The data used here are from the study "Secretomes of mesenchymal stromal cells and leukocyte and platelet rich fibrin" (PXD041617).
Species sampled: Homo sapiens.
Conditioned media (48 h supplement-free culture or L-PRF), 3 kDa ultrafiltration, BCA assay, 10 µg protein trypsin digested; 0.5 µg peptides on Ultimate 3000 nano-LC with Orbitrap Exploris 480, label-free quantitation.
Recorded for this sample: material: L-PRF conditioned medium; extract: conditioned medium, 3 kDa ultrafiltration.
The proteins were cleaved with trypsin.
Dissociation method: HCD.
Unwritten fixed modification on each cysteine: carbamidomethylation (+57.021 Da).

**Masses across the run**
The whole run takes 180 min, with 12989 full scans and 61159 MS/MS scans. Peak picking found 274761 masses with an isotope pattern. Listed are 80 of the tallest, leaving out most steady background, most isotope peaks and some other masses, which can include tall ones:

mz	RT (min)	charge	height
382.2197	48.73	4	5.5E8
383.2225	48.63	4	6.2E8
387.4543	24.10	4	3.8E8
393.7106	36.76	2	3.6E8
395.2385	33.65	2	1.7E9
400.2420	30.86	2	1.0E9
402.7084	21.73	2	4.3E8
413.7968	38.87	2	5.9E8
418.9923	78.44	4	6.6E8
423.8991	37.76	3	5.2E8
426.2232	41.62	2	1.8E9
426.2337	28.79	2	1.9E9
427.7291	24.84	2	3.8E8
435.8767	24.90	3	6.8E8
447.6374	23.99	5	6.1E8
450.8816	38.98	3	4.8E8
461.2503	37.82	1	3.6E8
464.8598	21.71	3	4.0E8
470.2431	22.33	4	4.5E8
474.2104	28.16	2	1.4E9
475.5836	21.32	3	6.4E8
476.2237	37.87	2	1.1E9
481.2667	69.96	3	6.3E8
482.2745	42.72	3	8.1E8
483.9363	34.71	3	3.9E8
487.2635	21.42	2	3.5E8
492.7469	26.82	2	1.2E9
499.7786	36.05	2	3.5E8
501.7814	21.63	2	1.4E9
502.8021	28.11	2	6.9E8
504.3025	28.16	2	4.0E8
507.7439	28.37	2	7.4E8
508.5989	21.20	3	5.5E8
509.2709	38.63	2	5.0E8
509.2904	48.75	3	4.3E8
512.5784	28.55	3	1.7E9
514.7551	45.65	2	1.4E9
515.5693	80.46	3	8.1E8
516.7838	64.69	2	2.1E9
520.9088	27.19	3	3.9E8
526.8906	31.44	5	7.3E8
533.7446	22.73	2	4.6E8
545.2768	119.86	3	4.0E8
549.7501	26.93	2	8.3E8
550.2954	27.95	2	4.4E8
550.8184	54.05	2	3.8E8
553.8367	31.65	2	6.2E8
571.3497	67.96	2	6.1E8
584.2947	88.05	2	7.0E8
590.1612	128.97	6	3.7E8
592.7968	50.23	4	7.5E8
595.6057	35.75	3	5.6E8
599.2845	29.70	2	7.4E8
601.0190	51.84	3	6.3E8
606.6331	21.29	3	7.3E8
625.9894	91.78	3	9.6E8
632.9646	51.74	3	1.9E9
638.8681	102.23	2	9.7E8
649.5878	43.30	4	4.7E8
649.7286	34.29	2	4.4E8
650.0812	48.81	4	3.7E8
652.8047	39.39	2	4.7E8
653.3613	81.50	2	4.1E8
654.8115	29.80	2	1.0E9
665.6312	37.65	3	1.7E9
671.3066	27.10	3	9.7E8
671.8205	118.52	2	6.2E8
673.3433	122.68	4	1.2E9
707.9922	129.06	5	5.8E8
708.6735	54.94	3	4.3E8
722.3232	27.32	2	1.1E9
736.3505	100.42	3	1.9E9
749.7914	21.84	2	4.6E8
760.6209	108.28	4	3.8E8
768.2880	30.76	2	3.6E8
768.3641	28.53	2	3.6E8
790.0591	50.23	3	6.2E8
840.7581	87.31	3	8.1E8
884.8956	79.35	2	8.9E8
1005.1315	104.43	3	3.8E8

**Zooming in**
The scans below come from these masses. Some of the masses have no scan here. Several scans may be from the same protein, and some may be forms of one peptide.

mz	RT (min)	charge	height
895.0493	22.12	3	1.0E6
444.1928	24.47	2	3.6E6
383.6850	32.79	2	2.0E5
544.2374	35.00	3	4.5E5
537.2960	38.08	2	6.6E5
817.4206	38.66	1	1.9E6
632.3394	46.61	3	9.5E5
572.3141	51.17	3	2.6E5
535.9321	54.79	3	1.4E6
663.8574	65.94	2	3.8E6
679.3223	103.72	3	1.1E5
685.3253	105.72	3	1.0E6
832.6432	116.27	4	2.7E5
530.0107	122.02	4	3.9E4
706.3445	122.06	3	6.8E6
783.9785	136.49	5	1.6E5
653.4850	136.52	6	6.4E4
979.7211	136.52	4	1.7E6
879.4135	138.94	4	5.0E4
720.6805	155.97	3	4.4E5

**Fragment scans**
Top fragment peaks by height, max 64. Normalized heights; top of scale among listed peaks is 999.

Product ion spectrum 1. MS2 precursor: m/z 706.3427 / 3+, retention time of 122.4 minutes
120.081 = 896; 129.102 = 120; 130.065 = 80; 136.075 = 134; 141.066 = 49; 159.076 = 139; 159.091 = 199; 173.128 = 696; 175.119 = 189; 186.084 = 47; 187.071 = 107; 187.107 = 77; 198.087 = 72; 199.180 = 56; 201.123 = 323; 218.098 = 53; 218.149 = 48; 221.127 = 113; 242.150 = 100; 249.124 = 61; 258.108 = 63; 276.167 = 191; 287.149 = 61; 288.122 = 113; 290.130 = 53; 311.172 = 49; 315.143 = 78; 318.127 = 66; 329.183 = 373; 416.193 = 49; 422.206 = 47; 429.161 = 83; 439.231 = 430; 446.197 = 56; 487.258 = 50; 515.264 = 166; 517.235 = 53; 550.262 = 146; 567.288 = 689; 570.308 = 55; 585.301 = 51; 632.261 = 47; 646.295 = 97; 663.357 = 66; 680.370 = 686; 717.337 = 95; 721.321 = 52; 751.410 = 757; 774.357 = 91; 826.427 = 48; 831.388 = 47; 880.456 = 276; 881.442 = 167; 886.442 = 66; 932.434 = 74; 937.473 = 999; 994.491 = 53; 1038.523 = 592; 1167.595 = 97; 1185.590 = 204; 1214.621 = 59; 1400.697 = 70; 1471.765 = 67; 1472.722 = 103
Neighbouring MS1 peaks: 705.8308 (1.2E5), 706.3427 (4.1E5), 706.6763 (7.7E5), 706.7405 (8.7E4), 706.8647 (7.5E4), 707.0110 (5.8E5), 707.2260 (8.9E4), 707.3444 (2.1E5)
Putative IDs:
  SLQWMAGGTFTGEALQYTR, 0.99
Protein: Collagen alpha-1(VI) chain (COL6A1, P12109)
Identified fragments: y(8) at 937.473, immonium F at 120.081, y(6) at 751.410, a(2) at 173.128, y(4) at 567.288, y(5) at 680.370, y(9) at 1038.523, y(3) at 439.231, b(3) at 329.183, b(2) at 201.123, y(7) at 880.456, y(10) at 1185.590, immonium W at 159.091, y(2) at 276.167, y(1) at 175.119, b(4) at 515.264, y(4)-NH3 at 550.262, GT internal at 159.076, immonium Y at 136.075, TF-CO internal at 221.127, TGE internal at 288.122, GE internal at 187.071, LQ internal at 242.150, y(10)-H2O at 1167.595, b(5) at 646.295, b(6) at 717.337, b(7) at 774.357, QW internal at 315.143, b(9) at 932.434, y(13) at 1400.697, WM internal at 318.127, GEA internal at 258.108, TF internal at 249.124, QW-CO internal at 287.149, WM-CO internal at 290.130, b(3)-H2O at 311.172, GT-H2O internal at 141.066, b(8) at 831.388, y(3)-NH3 at 422.206

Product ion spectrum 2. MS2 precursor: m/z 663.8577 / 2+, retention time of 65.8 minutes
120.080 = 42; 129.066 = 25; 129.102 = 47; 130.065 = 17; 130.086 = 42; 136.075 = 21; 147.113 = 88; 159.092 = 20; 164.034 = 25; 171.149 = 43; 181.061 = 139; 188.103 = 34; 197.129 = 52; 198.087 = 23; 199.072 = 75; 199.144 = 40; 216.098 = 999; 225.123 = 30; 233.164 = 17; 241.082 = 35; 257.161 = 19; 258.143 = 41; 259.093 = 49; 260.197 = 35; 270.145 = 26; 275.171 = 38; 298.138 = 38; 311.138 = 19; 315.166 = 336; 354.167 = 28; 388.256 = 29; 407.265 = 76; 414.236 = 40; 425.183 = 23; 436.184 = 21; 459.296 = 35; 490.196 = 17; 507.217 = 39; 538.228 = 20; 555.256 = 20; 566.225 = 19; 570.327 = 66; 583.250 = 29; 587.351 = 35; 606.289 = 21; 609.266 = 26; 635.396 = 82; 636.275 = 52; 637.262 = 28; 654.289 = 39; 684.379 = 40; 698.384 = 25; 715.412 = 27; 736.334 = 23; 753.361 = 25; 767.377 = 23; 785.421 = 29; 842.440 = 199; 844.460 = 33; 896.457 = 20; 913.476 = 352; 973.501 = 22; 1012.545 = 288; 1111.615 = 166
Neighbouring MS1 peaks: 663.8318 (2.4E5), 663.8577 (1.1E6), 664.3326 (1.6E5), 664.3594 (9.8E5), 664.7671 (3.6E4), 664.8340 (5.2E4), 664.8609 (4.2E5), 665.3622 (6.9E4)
Putative IDs:
  SQVVAGTNYFIK, 0.99
Protein: Cystatin-B (CSTB, P04080)
Identified fragments: b(2) at 216.098, y(8) at 913.476, b(3) at 315.166, y(9) at 1012.545, y(7) at 842.440, y(10) at 1111.615, y(1) at 147.113, y(3) at 407.265, b(2)-NH3 at 199.072, y(4) at 570.327, y(1)-H2O at 129.102, VV-CO internal at 171.149, immonium F at 120.080, y(1)-NH3 at 130.086, b(4) at 414.236, VV internal at 199.144, b(3)-NH3 at 298.138, y(2) at 260.197, a(2) at 188.103, y(6) at 785.421, AG internal at 129.066, b(2)-H2O at 198.087, NYF internal at 425.183, GTNY internal at 436.184, immonium Y at 136.075, y(8)-NH3 at 896.457, YF internal at 311.138

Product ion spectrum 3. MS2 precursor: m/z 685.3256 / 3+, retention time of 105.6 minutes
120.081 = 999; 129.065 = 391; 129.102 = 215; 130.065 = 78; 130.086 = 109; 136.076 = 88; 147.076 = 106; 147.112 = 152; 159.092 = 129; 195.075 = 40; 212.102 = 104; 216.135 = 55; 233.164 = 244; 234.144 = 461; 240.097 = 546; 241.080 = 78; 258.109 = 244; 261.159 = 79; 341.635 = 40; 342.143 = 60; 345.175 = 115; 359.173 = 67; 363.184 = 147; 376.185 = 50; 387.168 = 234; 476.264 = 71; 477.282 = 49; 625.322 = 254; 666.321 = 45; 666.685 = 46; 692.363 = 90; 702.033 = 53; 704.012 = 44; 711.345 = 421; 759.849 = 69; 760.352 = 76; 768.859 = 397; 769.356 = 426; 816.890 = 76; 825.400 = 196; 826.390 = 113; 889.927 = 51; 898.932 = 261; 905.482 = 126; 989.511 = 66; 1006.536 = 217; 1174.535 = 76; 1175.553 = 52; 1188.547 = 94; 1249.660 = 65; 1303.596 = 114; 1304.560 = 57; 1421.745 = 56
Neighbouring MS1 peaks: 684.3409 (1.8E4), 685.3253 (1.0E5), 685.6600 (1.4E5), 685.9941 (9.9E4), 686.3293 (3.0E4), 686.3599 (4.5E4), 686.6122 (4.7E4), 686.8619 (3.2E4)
Putative IDs:
  EQFLDGDGWTSRWIESK, 0.99
Protein: Calreticulin (CALR, P27797)
Identified fragments: immonium F at 120.081, b(2)-H2O at 240.097, y(2) at 234.144, y(13)(2+)+i at 769.356, y(12)(2+) at 711.345, y(13)(2+) at 768.859, y(15)(2+) at 898.932, y(10)(2+) at 625.322, FL-CO internal at 233.164, b(2) at 258.109, b(3)-H2O at 387.168, y(8) at 1006.536, y(1)-H2O at 129.102, y(14)(2+) at 825.400, y(1) at 147.112, y(3) at 363.184, immonium W at 159.092, y(7) at 905.482, y(3)-H2O at 345.175, y(1)-NH3 at 130.086, FL internal at 261.159, b(2)-NH3 at 241.080, y(13)-NH3(2+) at 760.352, y(14)-NH3(2+) at 816.890, y(4) at 476.264, y(13)-H2O(2+) at 759.849, y(8)-NH3 at 989.511, y(2)-H2O at 216.135, y(15)-H2O(2+) at 889.927, FLD internal at 376.185

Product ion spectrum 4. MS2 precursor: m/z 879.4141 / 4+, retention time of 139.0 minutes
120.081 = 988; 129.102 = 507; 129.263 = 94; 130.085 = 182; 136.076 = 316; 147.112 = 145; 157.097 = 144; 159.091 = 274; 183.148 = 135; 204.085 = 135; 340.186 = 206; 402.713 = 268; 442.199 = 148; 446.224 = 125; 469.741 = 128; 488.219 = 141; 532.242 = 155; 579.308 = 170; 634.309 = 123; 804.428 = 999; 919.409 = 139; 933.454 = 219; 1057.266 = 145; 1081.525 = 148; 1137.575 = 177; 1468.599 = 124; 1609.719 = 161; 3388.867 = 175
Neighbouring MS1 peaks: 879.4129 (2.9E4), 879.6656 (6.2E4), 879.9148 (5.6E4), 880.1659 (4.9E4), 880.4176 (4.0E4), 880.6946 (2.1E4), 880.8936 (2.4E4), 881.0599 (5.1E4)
Putative IDs:
  GVFSGLRNMNCIEMGGNPLENSGFEPGAFDGLK, 0.90
Protein: Biglycan (BGN, P21810)
Identified fragments: y(8) at 804.428, immonium F at 120.081, a(2) at 129.102, y(8)(2+) at 402.713, y(9) at 933.454, PLE internal at 340.186, y(1)-NH3 at 130.085, y(5) at 579.308, b(14) at 1609.719, y(1) at 147.112, b(2) at 157.097, b(17)(2+) at 919.409

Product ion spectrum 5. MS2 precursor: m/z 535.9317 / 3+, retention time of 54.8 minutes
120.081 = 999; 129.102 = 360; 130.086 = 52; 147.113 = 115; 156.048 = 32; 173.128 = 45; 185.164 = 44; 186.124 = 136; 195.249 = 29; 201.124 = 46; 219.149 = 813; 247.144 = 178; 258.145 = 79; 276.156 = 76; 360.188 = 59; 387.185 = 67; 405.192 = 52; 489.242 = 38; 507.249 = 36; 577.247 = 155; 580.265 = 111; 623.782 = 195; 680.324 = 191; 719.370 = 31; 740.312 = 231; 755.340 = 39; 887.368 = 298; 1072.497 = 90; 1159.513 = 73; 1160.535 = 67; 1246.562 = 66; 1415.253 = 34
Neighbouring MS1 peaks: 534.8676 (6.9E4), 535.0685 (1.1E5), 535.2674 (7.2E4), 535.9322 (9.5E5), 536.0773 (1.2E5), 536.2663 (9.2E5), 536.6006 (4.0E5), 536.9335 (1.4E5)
Putative IDs:
  FVLSSGKFYGDEEK, 0.99
Protein: Calreticulin (CALR, P27797)
Identified fragments: immonium F at 120.081, a(2) at 219.149, y(1)-H2O at 129.102, y(7) at 887.368, y(6) at 740.312, y(11)(2+) at 623.782, y(12)(2+) at 680.324, b(2) at 247.144, y(5) at 577.247, GK internal at 186.124, y(1) at 147.113, y(10)(2+) at 580.265, y(9) at 1072.497, y(2)-H2O at 258.145, y(2) at 276.156, y(10) at 1159.513, y(3)-H2O at 387.185, y(11) at 1246.562, SSGK internal at 360.188, y(1)-NH3 at 130.086, y(3) at 405.192, LS internal at 201.124, LS-CO internal at 173.128

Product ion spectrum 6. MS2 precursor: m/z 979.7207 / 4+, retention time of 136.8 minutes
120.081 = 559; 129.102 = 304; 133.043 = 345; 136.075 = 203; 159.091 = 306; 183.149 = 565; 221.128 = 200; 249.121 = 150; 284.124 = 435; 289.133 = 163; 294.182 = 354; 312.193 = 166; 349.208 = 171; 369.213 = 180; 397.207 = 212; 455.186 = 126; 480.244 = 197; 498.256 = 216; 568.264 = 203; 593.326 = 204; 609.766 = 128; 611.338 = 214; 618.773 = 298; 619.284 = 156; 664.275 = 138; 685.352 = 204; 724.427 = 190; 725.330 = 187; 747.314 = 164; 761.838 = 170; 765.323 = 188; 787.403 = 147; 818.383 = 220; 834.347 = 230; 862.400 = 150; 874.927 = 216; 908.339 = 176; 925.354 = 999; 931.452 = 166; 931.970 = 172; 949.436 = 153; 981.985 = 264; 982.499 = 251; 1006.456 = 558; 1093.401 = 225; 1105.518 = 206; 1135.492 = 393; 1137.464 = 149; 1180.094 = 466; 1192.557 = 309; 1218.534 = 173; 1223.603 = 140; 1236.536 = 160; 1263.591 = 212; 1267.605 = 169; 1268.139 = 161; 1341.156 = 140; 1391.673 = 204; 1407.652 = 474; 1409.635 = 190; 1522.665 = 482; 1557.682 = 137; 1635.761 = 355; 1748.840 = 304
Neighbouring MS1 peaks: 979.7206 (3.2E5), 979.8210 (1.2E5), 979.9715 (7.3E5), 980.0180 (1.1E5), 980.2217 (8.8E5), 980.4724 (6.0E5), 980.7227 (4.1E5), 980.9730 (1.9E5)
Putative IDs:
  KCPDYTCPITFSSPADITILLDGSASVGSHNFDTTK, 0.99
Protein: Collagen alpha-1(VI) chain (COL6A1, P12109)
Identified fragments: b(7) at 925.354, immonium F at 120.081, y(9) at 1006.456, y(15) at 1522.665, y(14) at 1407.652, y(23)(2+) at 1180.094, PAD internal at 284.124, b(9) at 1135.492, y(16) at 1635.761, PIT-H2O internal at 294.182, immonium C(cam) at 133.043, y(11) at 1192.557, y(1)-H2O at 129.102, y(17) at 1748.840, b(10)(2+) at 618.773, y(19)(2+) at 981.985, y(16)(2+) at 818.383, PADIT internal at 498.256, y(17)(2+) at 874.927, PADITI internal at 611.338, PADI internal at 397.207, y(12) at 1263.591, y(10) at 1105.518, immonium Y at 136.075, TF-CO internal at 221.128, b(6) at 765.323, b(7)-NH3 at 908.339, b(10)-H2O at 1218.534, y(3) at 349.208, y(15)(2+) at 761.838, PIT internal at 312.193, b(6)-H2O at 747.314, b(2) at 289.133, b(10) at 1236.536, y(8) at 949.436, TF internal at 249.121, y(7) at 862.400, y(24)(2+) at 1223.603, b(5) at 664.275, b(13) at 1557.682, b(10)-H2O(2+) at 609.766

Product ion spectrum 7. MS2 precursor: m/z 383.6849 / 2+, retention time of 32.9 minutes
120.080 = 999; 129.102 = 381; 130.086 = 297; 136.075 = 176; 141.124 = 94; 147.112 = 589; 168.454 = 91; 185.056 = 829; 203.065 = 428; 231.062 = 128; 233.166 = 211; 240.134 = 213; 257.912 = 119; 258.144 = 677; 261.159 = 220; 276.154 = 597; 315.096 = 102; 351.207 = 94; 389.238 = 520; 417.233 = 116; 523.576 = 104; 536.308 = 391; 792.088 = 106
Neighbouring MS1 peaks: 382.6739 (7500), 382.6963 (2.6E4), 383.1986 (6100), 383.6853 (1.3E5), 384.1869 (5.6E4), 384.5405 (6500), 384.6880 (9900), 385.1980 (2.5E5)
Putative IDs:
  DDFLGSL, 0.85
Protein: Dysferlin (DYSF, O75923) (or a close relative)
Identified fragments: immonium F at 120.080, y(3)-H2O at 258.144, y(3) at 276.154, y(4) at 389.238, a(2) at 203.065, y(5) at 536.308, FL internal at 261.159, FL-CO internal at 233.166, b(2) at 231.062

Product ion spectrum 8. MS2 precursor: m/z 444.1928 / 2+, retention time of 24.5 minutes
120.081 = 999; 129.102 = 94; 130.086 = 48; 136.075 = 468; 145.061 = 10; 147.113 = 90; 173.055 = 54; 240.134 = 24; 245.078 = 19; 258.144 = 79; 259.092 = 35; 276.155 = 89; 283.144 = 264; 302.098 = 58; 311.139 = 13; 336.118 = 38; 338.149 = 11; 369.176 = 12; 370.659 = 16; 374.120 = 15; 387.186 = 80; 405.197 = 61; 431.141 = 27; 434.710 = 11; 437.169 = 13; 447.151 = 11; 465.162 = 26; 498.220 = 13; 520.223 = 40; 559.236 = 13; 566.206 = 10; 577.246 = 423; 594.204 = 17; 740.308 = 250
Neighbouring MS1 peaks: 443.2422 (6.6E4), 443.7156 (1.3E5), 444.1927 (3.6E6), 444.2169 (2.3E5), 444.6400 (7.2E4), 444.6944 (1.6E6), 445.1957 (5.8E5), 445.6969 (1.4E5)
Against scan 5, the neutral mass is about 718.40 Da lighter. Shared peaks include that scan's y(1), y(2), y(3), y(5) and y(6).
Putative IDs:
  FYGDEEK, 0.99
Protein: Calreticulin (CALR, P27797)
Identified fragments: immonium F at 120.081, immonium Y at 136.075, y(5) at 577.246, a(2) at 283.144, y(6) at 740.308, y(1)-H2O at 129.102, y(1) at 147.113, y(2) at 276.155, y(3)-H2O at 387.186, y(2)-H2O at 258.144, y(3) at 405.197, GDE internal at 302.098, GD internal at 173.055, y(1)-NH3 at 130.086, y(4) at 520.223, YGD internal at 336.118, EE internal at 259.092, GDEE internal at 431.141, YGDE internal at 465.162, DE internal at 245.078, y(6)(2+) at 370.659, DEE internal at 374.120, y(5)-H2O at 559.236, b(2) at 311.139, GD-CO internal at 145.061

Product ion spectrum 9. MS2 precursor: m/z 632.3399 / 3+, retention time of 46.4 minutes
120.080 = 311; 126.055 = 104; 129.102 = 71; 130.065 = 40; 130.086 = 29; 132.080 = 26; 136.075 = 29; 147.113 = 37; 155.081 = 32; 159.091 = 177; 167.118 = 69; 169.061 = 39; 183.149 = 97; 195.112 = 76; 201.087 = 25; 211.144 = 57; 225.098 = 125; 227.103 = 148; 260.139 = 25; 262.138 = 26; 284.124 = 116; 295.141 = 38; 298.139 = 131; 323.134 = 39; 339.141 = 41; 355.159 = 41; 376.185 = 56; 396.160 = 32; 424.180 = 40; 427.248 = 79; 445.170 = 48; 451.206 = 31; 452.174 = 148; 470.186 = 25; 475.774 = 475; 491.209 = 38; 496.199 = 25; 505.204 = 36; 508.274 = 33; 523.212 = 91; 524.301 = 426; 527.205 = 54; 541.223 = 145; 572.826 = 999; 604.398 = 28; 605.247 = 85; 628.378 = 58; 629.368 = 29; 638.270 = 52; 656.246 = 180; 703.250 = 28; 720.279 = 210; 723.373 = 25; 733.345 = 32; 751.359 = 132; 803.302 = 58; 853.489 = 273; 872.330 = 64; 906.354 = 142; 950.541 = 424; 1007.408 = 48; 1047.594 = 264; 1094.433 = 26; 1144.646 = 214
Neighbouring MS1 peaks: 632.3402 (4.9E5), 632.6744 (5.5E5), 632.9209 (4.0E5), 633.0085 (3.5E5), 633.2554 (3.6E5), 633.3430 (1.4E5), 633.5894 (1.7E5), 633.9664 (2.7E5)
Putative IDs: not identified

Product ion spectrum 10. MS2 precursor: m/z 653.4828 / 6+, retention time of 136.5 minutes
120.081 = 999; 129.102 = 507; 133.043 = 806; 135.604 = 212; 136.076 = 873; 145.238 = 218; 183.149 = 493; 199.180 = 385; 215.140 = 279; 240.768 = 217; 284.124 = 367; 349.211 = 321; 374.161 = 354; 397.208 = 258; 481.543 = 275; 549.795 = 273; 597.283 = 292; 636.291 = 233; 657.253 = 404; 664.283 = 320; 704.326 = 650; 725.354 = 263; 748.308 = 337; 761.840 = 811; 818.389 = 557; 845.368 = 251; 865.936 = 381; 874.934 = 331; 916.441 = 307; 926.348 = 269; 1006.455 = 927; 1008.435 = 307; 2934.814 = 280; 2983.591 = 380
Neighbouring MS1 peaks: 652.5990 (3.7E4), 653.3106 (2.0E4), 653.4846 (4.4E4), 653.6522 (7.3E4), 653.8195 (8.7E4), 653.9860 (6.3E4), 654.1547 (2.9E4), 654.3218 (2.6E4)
The same neutral mass as scan 6, at another charge and at about the same time. The peaks in common include scan 6's b(5), y(3), y(9), y(15)(2+), y(16)(2+) and y(17)(2+).
Putative IDs:
  KCPDYTCPITFSSPADITILLDGSASVGSHNFDTTK, 0.60
Protein: Collagen alpha-1(VI) chain (COL6A1, P12109), if the peptide is right
Identified fragments: immonium F at 120.081, y(9) at 1006.455, immonium Y at 136.076, y(15)(2+) at 761.840, immonium C(cam) at 133.043, y(14)(2+) at 704.326, y(16)(2+) at 818.389, y(1)-H2O at 129.102, y(17)-H2O(2+) at 865.936, PAD internal at 284.124, b(6)-H2O(2+) at 374.161, b(6)-NH3 at 748.308, y(17)(2+) at 874.934, y(3) at 349.211, b(5) at 664.283, IT internal at 215.140, y(6) at 725.354

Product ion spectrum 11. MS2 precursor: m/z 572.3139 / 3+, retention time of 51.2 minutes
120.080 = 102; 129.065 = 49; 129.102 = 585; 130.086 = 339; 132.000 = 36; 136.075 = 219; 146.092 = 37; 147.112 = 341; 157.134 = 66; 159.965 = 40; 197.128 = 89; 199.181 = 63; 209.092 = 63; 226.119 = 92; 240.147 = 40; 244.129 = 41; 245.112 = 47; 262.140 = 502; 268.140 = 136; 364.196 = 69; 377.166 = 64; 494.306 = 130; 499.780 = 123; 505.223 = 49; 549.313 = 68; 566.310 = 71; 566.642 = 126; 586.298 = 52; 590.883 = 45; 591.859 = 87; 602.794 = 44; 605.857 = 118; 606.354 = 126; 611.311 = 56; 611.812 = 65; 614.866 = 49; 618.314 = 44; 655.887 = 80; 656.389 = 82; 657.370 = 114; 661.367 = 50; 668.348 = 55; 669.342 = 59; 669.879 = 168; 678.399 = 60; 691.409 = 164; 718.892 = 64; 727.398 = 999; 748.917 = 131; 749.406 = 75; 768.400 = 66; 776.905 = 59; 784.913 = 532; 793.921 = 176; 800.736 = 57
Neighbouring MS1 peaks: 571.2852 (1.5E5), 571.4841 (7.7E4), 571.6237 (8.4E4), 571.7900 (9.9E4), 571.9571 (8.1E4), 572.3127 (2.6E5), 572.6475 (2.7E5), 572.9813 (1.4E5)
Putative IDs:
  [Gln->pyro-Glu]-QRLIYQGRVLQDDK, 0.99
Protein: Large proline-rich protein BAG6 (BAG6, P46379)
Identified fragments: b(12)(2+) at 727.398, y(1)-H2O at 129.102, b(13)(2+) at 784.913, y(2) at 262.140, y(1) at 147.112, y(1)-NH3 at 130.086, immonium Y at 136.075, b(11)(2+) at 669.879, b(2) at 268.140, b(4) at 494.306, p-NH3(3+) at 566.642, b(10)(2+)+i at 606.354, b(8)(2+) at 499.780, b(10)(2+) at 605.857, b(5) at 657.370, p-H2O(3+) at 566.310, b(3)-NH3 at 364.196, b(9)(2+) at 549.313, b(6)-NH3 at 768.400, y(10)(2+)+i at 611.812, b(12)-NH3(2+) at 718.892, y(3) at 377.166, y(10)(2+) at 611.311, b(11)-NH3(2+) at 661.367, y(4) at 505.223, y(2)-NH3 at 245.112, y(10)-NH3(2+) at 602.794, y(5) at 618.314, y(2)-H2O at 244.129, a(2) at 240.147

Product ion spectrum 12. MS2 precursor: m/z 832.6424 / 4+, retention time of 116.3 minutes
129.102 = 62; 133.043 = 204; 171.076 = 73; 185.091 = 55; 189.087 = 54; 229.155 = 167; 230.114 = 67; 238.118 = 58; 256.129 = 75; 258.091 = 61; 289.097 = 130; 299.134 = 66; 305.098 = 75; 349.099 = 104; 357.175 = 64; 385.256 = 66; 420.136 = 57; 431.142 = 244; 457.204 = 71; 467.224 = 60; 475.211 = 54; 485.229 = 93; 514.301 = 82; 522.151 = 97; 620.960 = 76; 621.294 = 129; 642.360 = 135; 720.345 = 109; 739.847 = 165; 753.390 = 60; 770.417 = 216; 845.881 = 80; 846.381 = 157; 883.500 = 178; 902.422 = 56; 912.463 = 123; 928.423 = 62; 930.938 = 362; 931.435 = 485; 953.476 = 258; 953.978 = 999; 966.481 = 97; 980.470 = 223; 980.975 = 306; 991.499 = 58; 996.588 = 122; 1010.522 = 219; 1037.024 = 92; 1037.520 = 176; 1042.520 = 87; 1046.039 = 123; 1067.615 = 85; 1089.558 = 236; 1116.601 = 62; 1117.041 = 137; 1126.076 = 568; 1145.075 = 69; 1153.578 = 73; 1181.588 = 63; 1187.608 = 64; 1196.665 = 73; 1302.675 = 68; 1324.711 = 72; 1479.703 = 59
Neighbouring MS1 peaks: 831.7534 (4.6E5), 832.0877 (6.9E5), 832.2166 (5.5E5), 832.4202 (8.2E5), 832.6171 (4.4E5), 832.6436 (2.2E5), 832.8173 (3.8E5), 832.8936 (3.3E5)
Putative IDs:
  [Acetyl]-MMCGAPSATQPATAETQHIADQVRSQLEEK, 0.60
Protein: Cystatin-B (CSTB, P04080), if the peptide is right
Identified fragments: y(20)(2+) at 1126.076, immonium C(cam) at 133.043, y(25)(3+) at 912.463, b(4) at 522.151, b(2) at 305.098, y(11) at 1302.675, y(21)-NH3(2+) at 1181.588, y(1)-H2O at 129.102, y(9) at 1116.601, y(17)(2+) at 991.499

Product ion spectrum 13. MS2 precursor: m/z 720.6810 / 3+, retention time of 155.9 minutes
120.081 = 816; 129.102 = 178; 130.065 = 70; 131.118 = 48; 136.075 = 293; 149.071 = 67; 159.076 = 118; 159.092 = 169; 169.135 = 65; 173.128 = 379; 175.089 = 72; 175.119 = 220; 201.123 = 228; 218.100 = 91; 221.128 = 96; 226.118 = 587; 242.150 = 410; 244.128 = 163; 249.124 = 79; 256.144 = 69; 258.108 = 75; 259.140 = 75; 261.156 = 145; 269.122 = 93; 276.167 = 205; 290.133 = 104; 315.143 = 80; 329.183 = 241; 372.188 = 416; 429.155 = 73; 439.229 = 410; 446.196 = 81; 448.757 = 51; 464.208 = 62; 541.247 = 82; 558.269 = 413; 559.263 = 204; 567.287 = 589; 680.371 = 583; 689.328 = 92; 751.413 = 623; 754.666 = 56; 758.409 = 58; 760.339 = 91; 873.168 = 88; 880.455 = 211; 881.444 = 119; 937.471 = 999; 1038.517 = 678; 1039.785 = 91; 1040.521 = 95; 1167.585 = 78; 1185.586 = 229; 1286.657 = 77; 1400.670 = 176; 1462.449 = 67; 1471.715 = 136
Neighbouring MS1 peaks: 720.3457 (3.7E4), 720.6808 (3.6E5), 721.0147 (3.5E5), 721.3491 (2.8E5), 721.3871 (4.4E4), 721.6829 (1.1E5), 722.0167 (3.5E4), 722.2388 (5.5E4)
Against scan 1, the neutral mass is about 43.01 Da heavier. The peaks in common include that scan's y(4), y(5), y(6), y(7), y(8), y(9), y(10) and y(13). Shifted by that mass: that scan's b(3) to 372.188, b(4) to 558.269, b(6) to 760.339.
Putative IDs:
  [Carbamyl]-SLQWMAGGTFTGEALQYTR, 0.85
Protein: Collagen alpha-1(VI) chain (COL6A1, P12109)
Identified fragments: y(8) at 937.471, immonium F at 120.081, y(9) at 1038.517, y(6) at 751.413, y(4) at 567.287, b(2)-H2O at 226.118, y(5) at 680.371, b(3) at 372.188, b(4) at 558.269, y(3) at 439.229, LQ internal at 242.150, immonium Y at 136.075, y(10) at 1185.586, y(1) at 175.119, y(7) at 880.455, y(2) at 276.167, y(13) at 1400.670, immonium W at 159.092, b(2) at 244.128, y(14) at 1471.715, GT internal at 159.076, TF-CO internal at 221.128, b(6) at 760.339, b(4)-NH3 at 541.247, QW internal at 315.143, TF internal at 249.124, y(10)-H2O at 1167.585, y(2)-NH3 at 259.140, GEA internal at 258.108

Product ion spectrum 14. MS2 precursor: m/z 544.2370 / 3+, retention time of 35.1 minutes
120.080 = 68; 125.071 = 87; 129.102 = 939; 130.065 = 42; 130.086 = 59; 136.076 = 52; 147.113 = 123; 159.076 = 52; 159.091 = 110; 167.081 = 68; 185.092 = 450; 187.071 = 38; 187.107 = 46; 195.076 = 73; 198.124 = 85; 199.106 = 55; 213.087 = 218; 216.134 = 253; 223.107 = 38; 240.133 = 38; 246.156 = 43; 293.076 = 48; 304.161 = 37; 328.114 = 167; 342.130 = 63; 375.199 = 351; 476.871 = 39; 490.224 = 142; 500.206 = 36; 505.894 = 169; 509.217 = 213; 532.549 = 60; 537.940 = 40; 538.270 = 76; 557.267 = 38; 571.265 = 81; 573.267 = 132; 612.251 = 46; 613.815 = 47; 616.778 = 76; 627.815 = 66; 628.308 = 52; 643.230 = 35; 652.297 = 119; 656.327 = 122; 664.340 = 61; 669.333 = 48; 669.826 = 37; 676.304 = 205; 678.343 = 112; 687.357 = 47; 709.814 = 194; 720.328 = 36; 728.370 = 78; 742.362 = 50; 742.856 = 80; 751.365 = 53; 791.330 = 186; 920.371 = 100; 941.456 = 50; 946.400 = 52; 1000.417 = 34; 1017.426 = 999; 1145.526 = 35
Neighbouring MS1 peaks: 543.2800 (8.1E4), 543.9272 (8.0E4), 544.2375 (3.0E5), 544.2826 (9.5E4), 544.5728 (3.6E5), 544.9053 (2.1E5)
Putative IDs:
  DPDASKPEDWDERA, 0.99
Protein: Calreticulin (CALR, P27797)
Identified fragments: y(8) at 1017.426, a(2) at 185.092, y(3) at 375.199, SK internal at 216.134, b(2) at 213.087, y(8)(2+) at 509.217, y(5) at 676.304, y(12)(2+) at 709.814, y(6) at 791.330, y(13)(3+) at 505.894, b(3) at 328.114, y(4) at 490.224, y(9)(2+) at 573.267, y(11)(2+) at 652.297, immonium W at 159.091, y(7) at 920.371, SK-H2O internal at 198.124, y(10)(2+) at 616.778, b(2)-H2O at 195.076, PED internal at 342.130, AS internal at 159.076, y(2) at 246.156, DA internal at 187.071, y(8)-H2O(2+) at 500.206, PEDWD internal at 643.230, y(9) at 1145.526

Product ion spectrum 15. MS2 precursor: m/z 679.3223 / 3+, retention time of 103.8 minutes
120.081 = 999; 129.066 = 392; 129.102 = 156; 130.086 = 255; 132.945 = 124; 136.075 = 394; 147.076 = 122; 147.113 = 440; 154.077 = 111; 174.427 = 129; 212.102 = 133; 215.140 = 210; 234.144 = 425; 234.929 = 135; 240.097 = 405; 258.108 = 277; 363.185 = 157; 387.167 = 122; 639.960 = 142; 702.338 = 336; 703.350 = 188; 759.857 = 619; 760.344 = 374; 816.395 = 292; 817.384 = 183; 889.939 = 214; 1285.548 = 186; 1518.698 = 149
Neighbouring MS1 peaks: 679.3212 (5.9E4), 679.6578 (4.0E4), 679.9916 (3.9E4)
Putative IDs:
  EQFLDGDGWT[Dehydrated]SRWIESK, 0.15
  EQFLDGD[Dehydrated]GWTSRWIESK, 0.10
  EQFLDGDGWTS[Dehydrated]RWIESK, 0.10
The peaks do not settle the modification site.
Protein: Calreticulin (CALR, P27797), if the peptide is right
Identified fragments, assuming the first: immonium F at 120.081, y(13)(2+) at 759.857, y(1) at 147.113, y(2) at 234.144, b(2)-H2O at 240.097, y(12)(2+) at 702.338, y(14)(2+) at 816.395, b(2) at 258.108, y(1)-NH3 at 130.086, y(3) at 363.185, y(1)-H2O at 129.102, y(13) at 1518.698, b(3)-H2O at 387.167

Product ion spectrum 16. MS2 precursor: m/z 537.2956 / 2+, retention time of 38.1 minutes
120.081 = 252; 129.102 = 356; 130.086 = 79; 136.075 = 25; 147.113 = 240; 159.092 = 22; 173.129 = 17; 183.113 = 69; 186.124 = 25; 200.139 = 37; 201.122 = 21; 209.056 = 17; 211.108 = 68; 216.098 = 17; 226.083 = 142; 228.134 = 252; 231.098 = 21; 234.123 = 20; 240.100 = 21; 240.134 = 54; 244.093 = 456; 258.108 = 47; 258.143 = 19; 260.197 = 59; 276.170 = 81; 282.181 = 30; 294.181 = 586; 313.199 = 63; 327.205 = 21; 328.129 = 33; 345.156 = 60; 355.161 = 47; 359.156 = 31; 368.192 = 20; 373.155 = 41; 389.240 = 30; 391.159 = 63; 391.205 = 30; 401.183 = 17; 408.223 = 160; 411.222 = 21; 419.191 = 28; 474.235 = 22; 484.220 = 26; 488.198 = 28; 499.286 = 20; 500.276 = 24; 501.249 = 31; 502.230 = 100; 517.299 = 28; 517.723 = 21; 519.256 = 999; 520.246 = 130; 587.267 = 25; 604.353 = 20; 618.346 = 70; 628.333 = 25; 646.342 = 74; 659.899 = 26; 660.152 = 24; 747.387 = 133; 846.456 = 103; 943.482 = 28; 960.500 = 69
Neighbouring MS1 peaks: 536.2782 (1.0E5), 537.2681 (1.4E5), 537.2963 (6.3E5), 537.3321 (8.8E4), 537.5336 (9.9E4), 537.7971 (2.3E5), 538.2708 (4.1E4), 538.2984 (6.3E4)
Putative IDs: no reliable match

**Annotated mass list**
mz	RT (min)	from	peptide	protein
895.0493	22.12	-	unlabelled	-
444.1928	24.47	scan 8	FYGDEEK	CALR
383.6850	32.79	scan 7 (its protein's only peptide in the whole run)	DDFLGSL	DYSF (or a close relative) (rests on one peptide)
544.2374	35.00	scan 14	DPDASKPEDWDERA	CALR
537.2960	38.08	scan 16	unlabelled	-
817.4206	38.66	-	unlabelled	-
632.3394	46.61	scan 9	unlabelled	-
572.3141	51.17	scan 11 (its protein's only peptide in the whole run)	[Gln->pyro-Glu]-QRLIYQGRVLQDDK	BAG6 (rests on one peptide)
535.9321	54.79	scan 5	FVLSSGKFYGDEEK	CALR
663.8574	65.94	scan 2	SQVVAGTNYFIK	CSTB
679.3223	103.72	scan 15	EQFLDGDGWT[Dehydrated]SRWIESK (only a guess)	CALR, if the peptide is right
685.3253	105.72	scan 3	EQFLDGDGWTSRWIESK	CALR
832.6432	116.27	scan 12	[Acetyl]-MMCGAPSATQPATAETQHIADQVRSQLEEK (uncertain)	CSTB, if the peptide is right
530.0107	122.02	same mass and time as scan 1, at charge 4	SLQWMAGGTFTGEALQYTR	COL6A1
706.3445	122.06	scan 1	SLQWMAGGTFTGEALQYTR	COL6A1
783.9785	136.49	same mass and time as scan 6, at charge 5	KCPDYTCPITFSSPADITILLDGSASVGSHNFDTTK	COL6A1
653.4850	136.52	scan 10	KCPDYTCPITFSSPADITILLDGSASVGSHNFDTTK (uncertain)	COL6A1, if the peptide is right
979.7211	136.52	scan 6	KCPDYTCPITFSSPADITILLDGSASVGSHNFDTTK	COL6A1
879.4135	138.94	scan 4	GVFSGLRNMNCIEMGGNPLENSGFEPGAFDGLK	BGN
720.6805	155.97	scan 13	[Carbamyl]-SLQWMAGGTFTGEALQYTR	COL6A1

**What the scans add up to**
- Scans 1, 6 and 13: 2 peptides of Collagen alpha-1(VI) chain (COL6A1, P12109). These scans cover residues 693-711 and 814-849 of its 1028 residues. Scan 10 may belong here too.
- Scans 3, 5, 8 and 14: 4 peptides of Calreticulin (CALR, P27797). These scans cover residues 25-41, 49-62 and 210-223 of its 417 residues. Scan 15 may belong here too.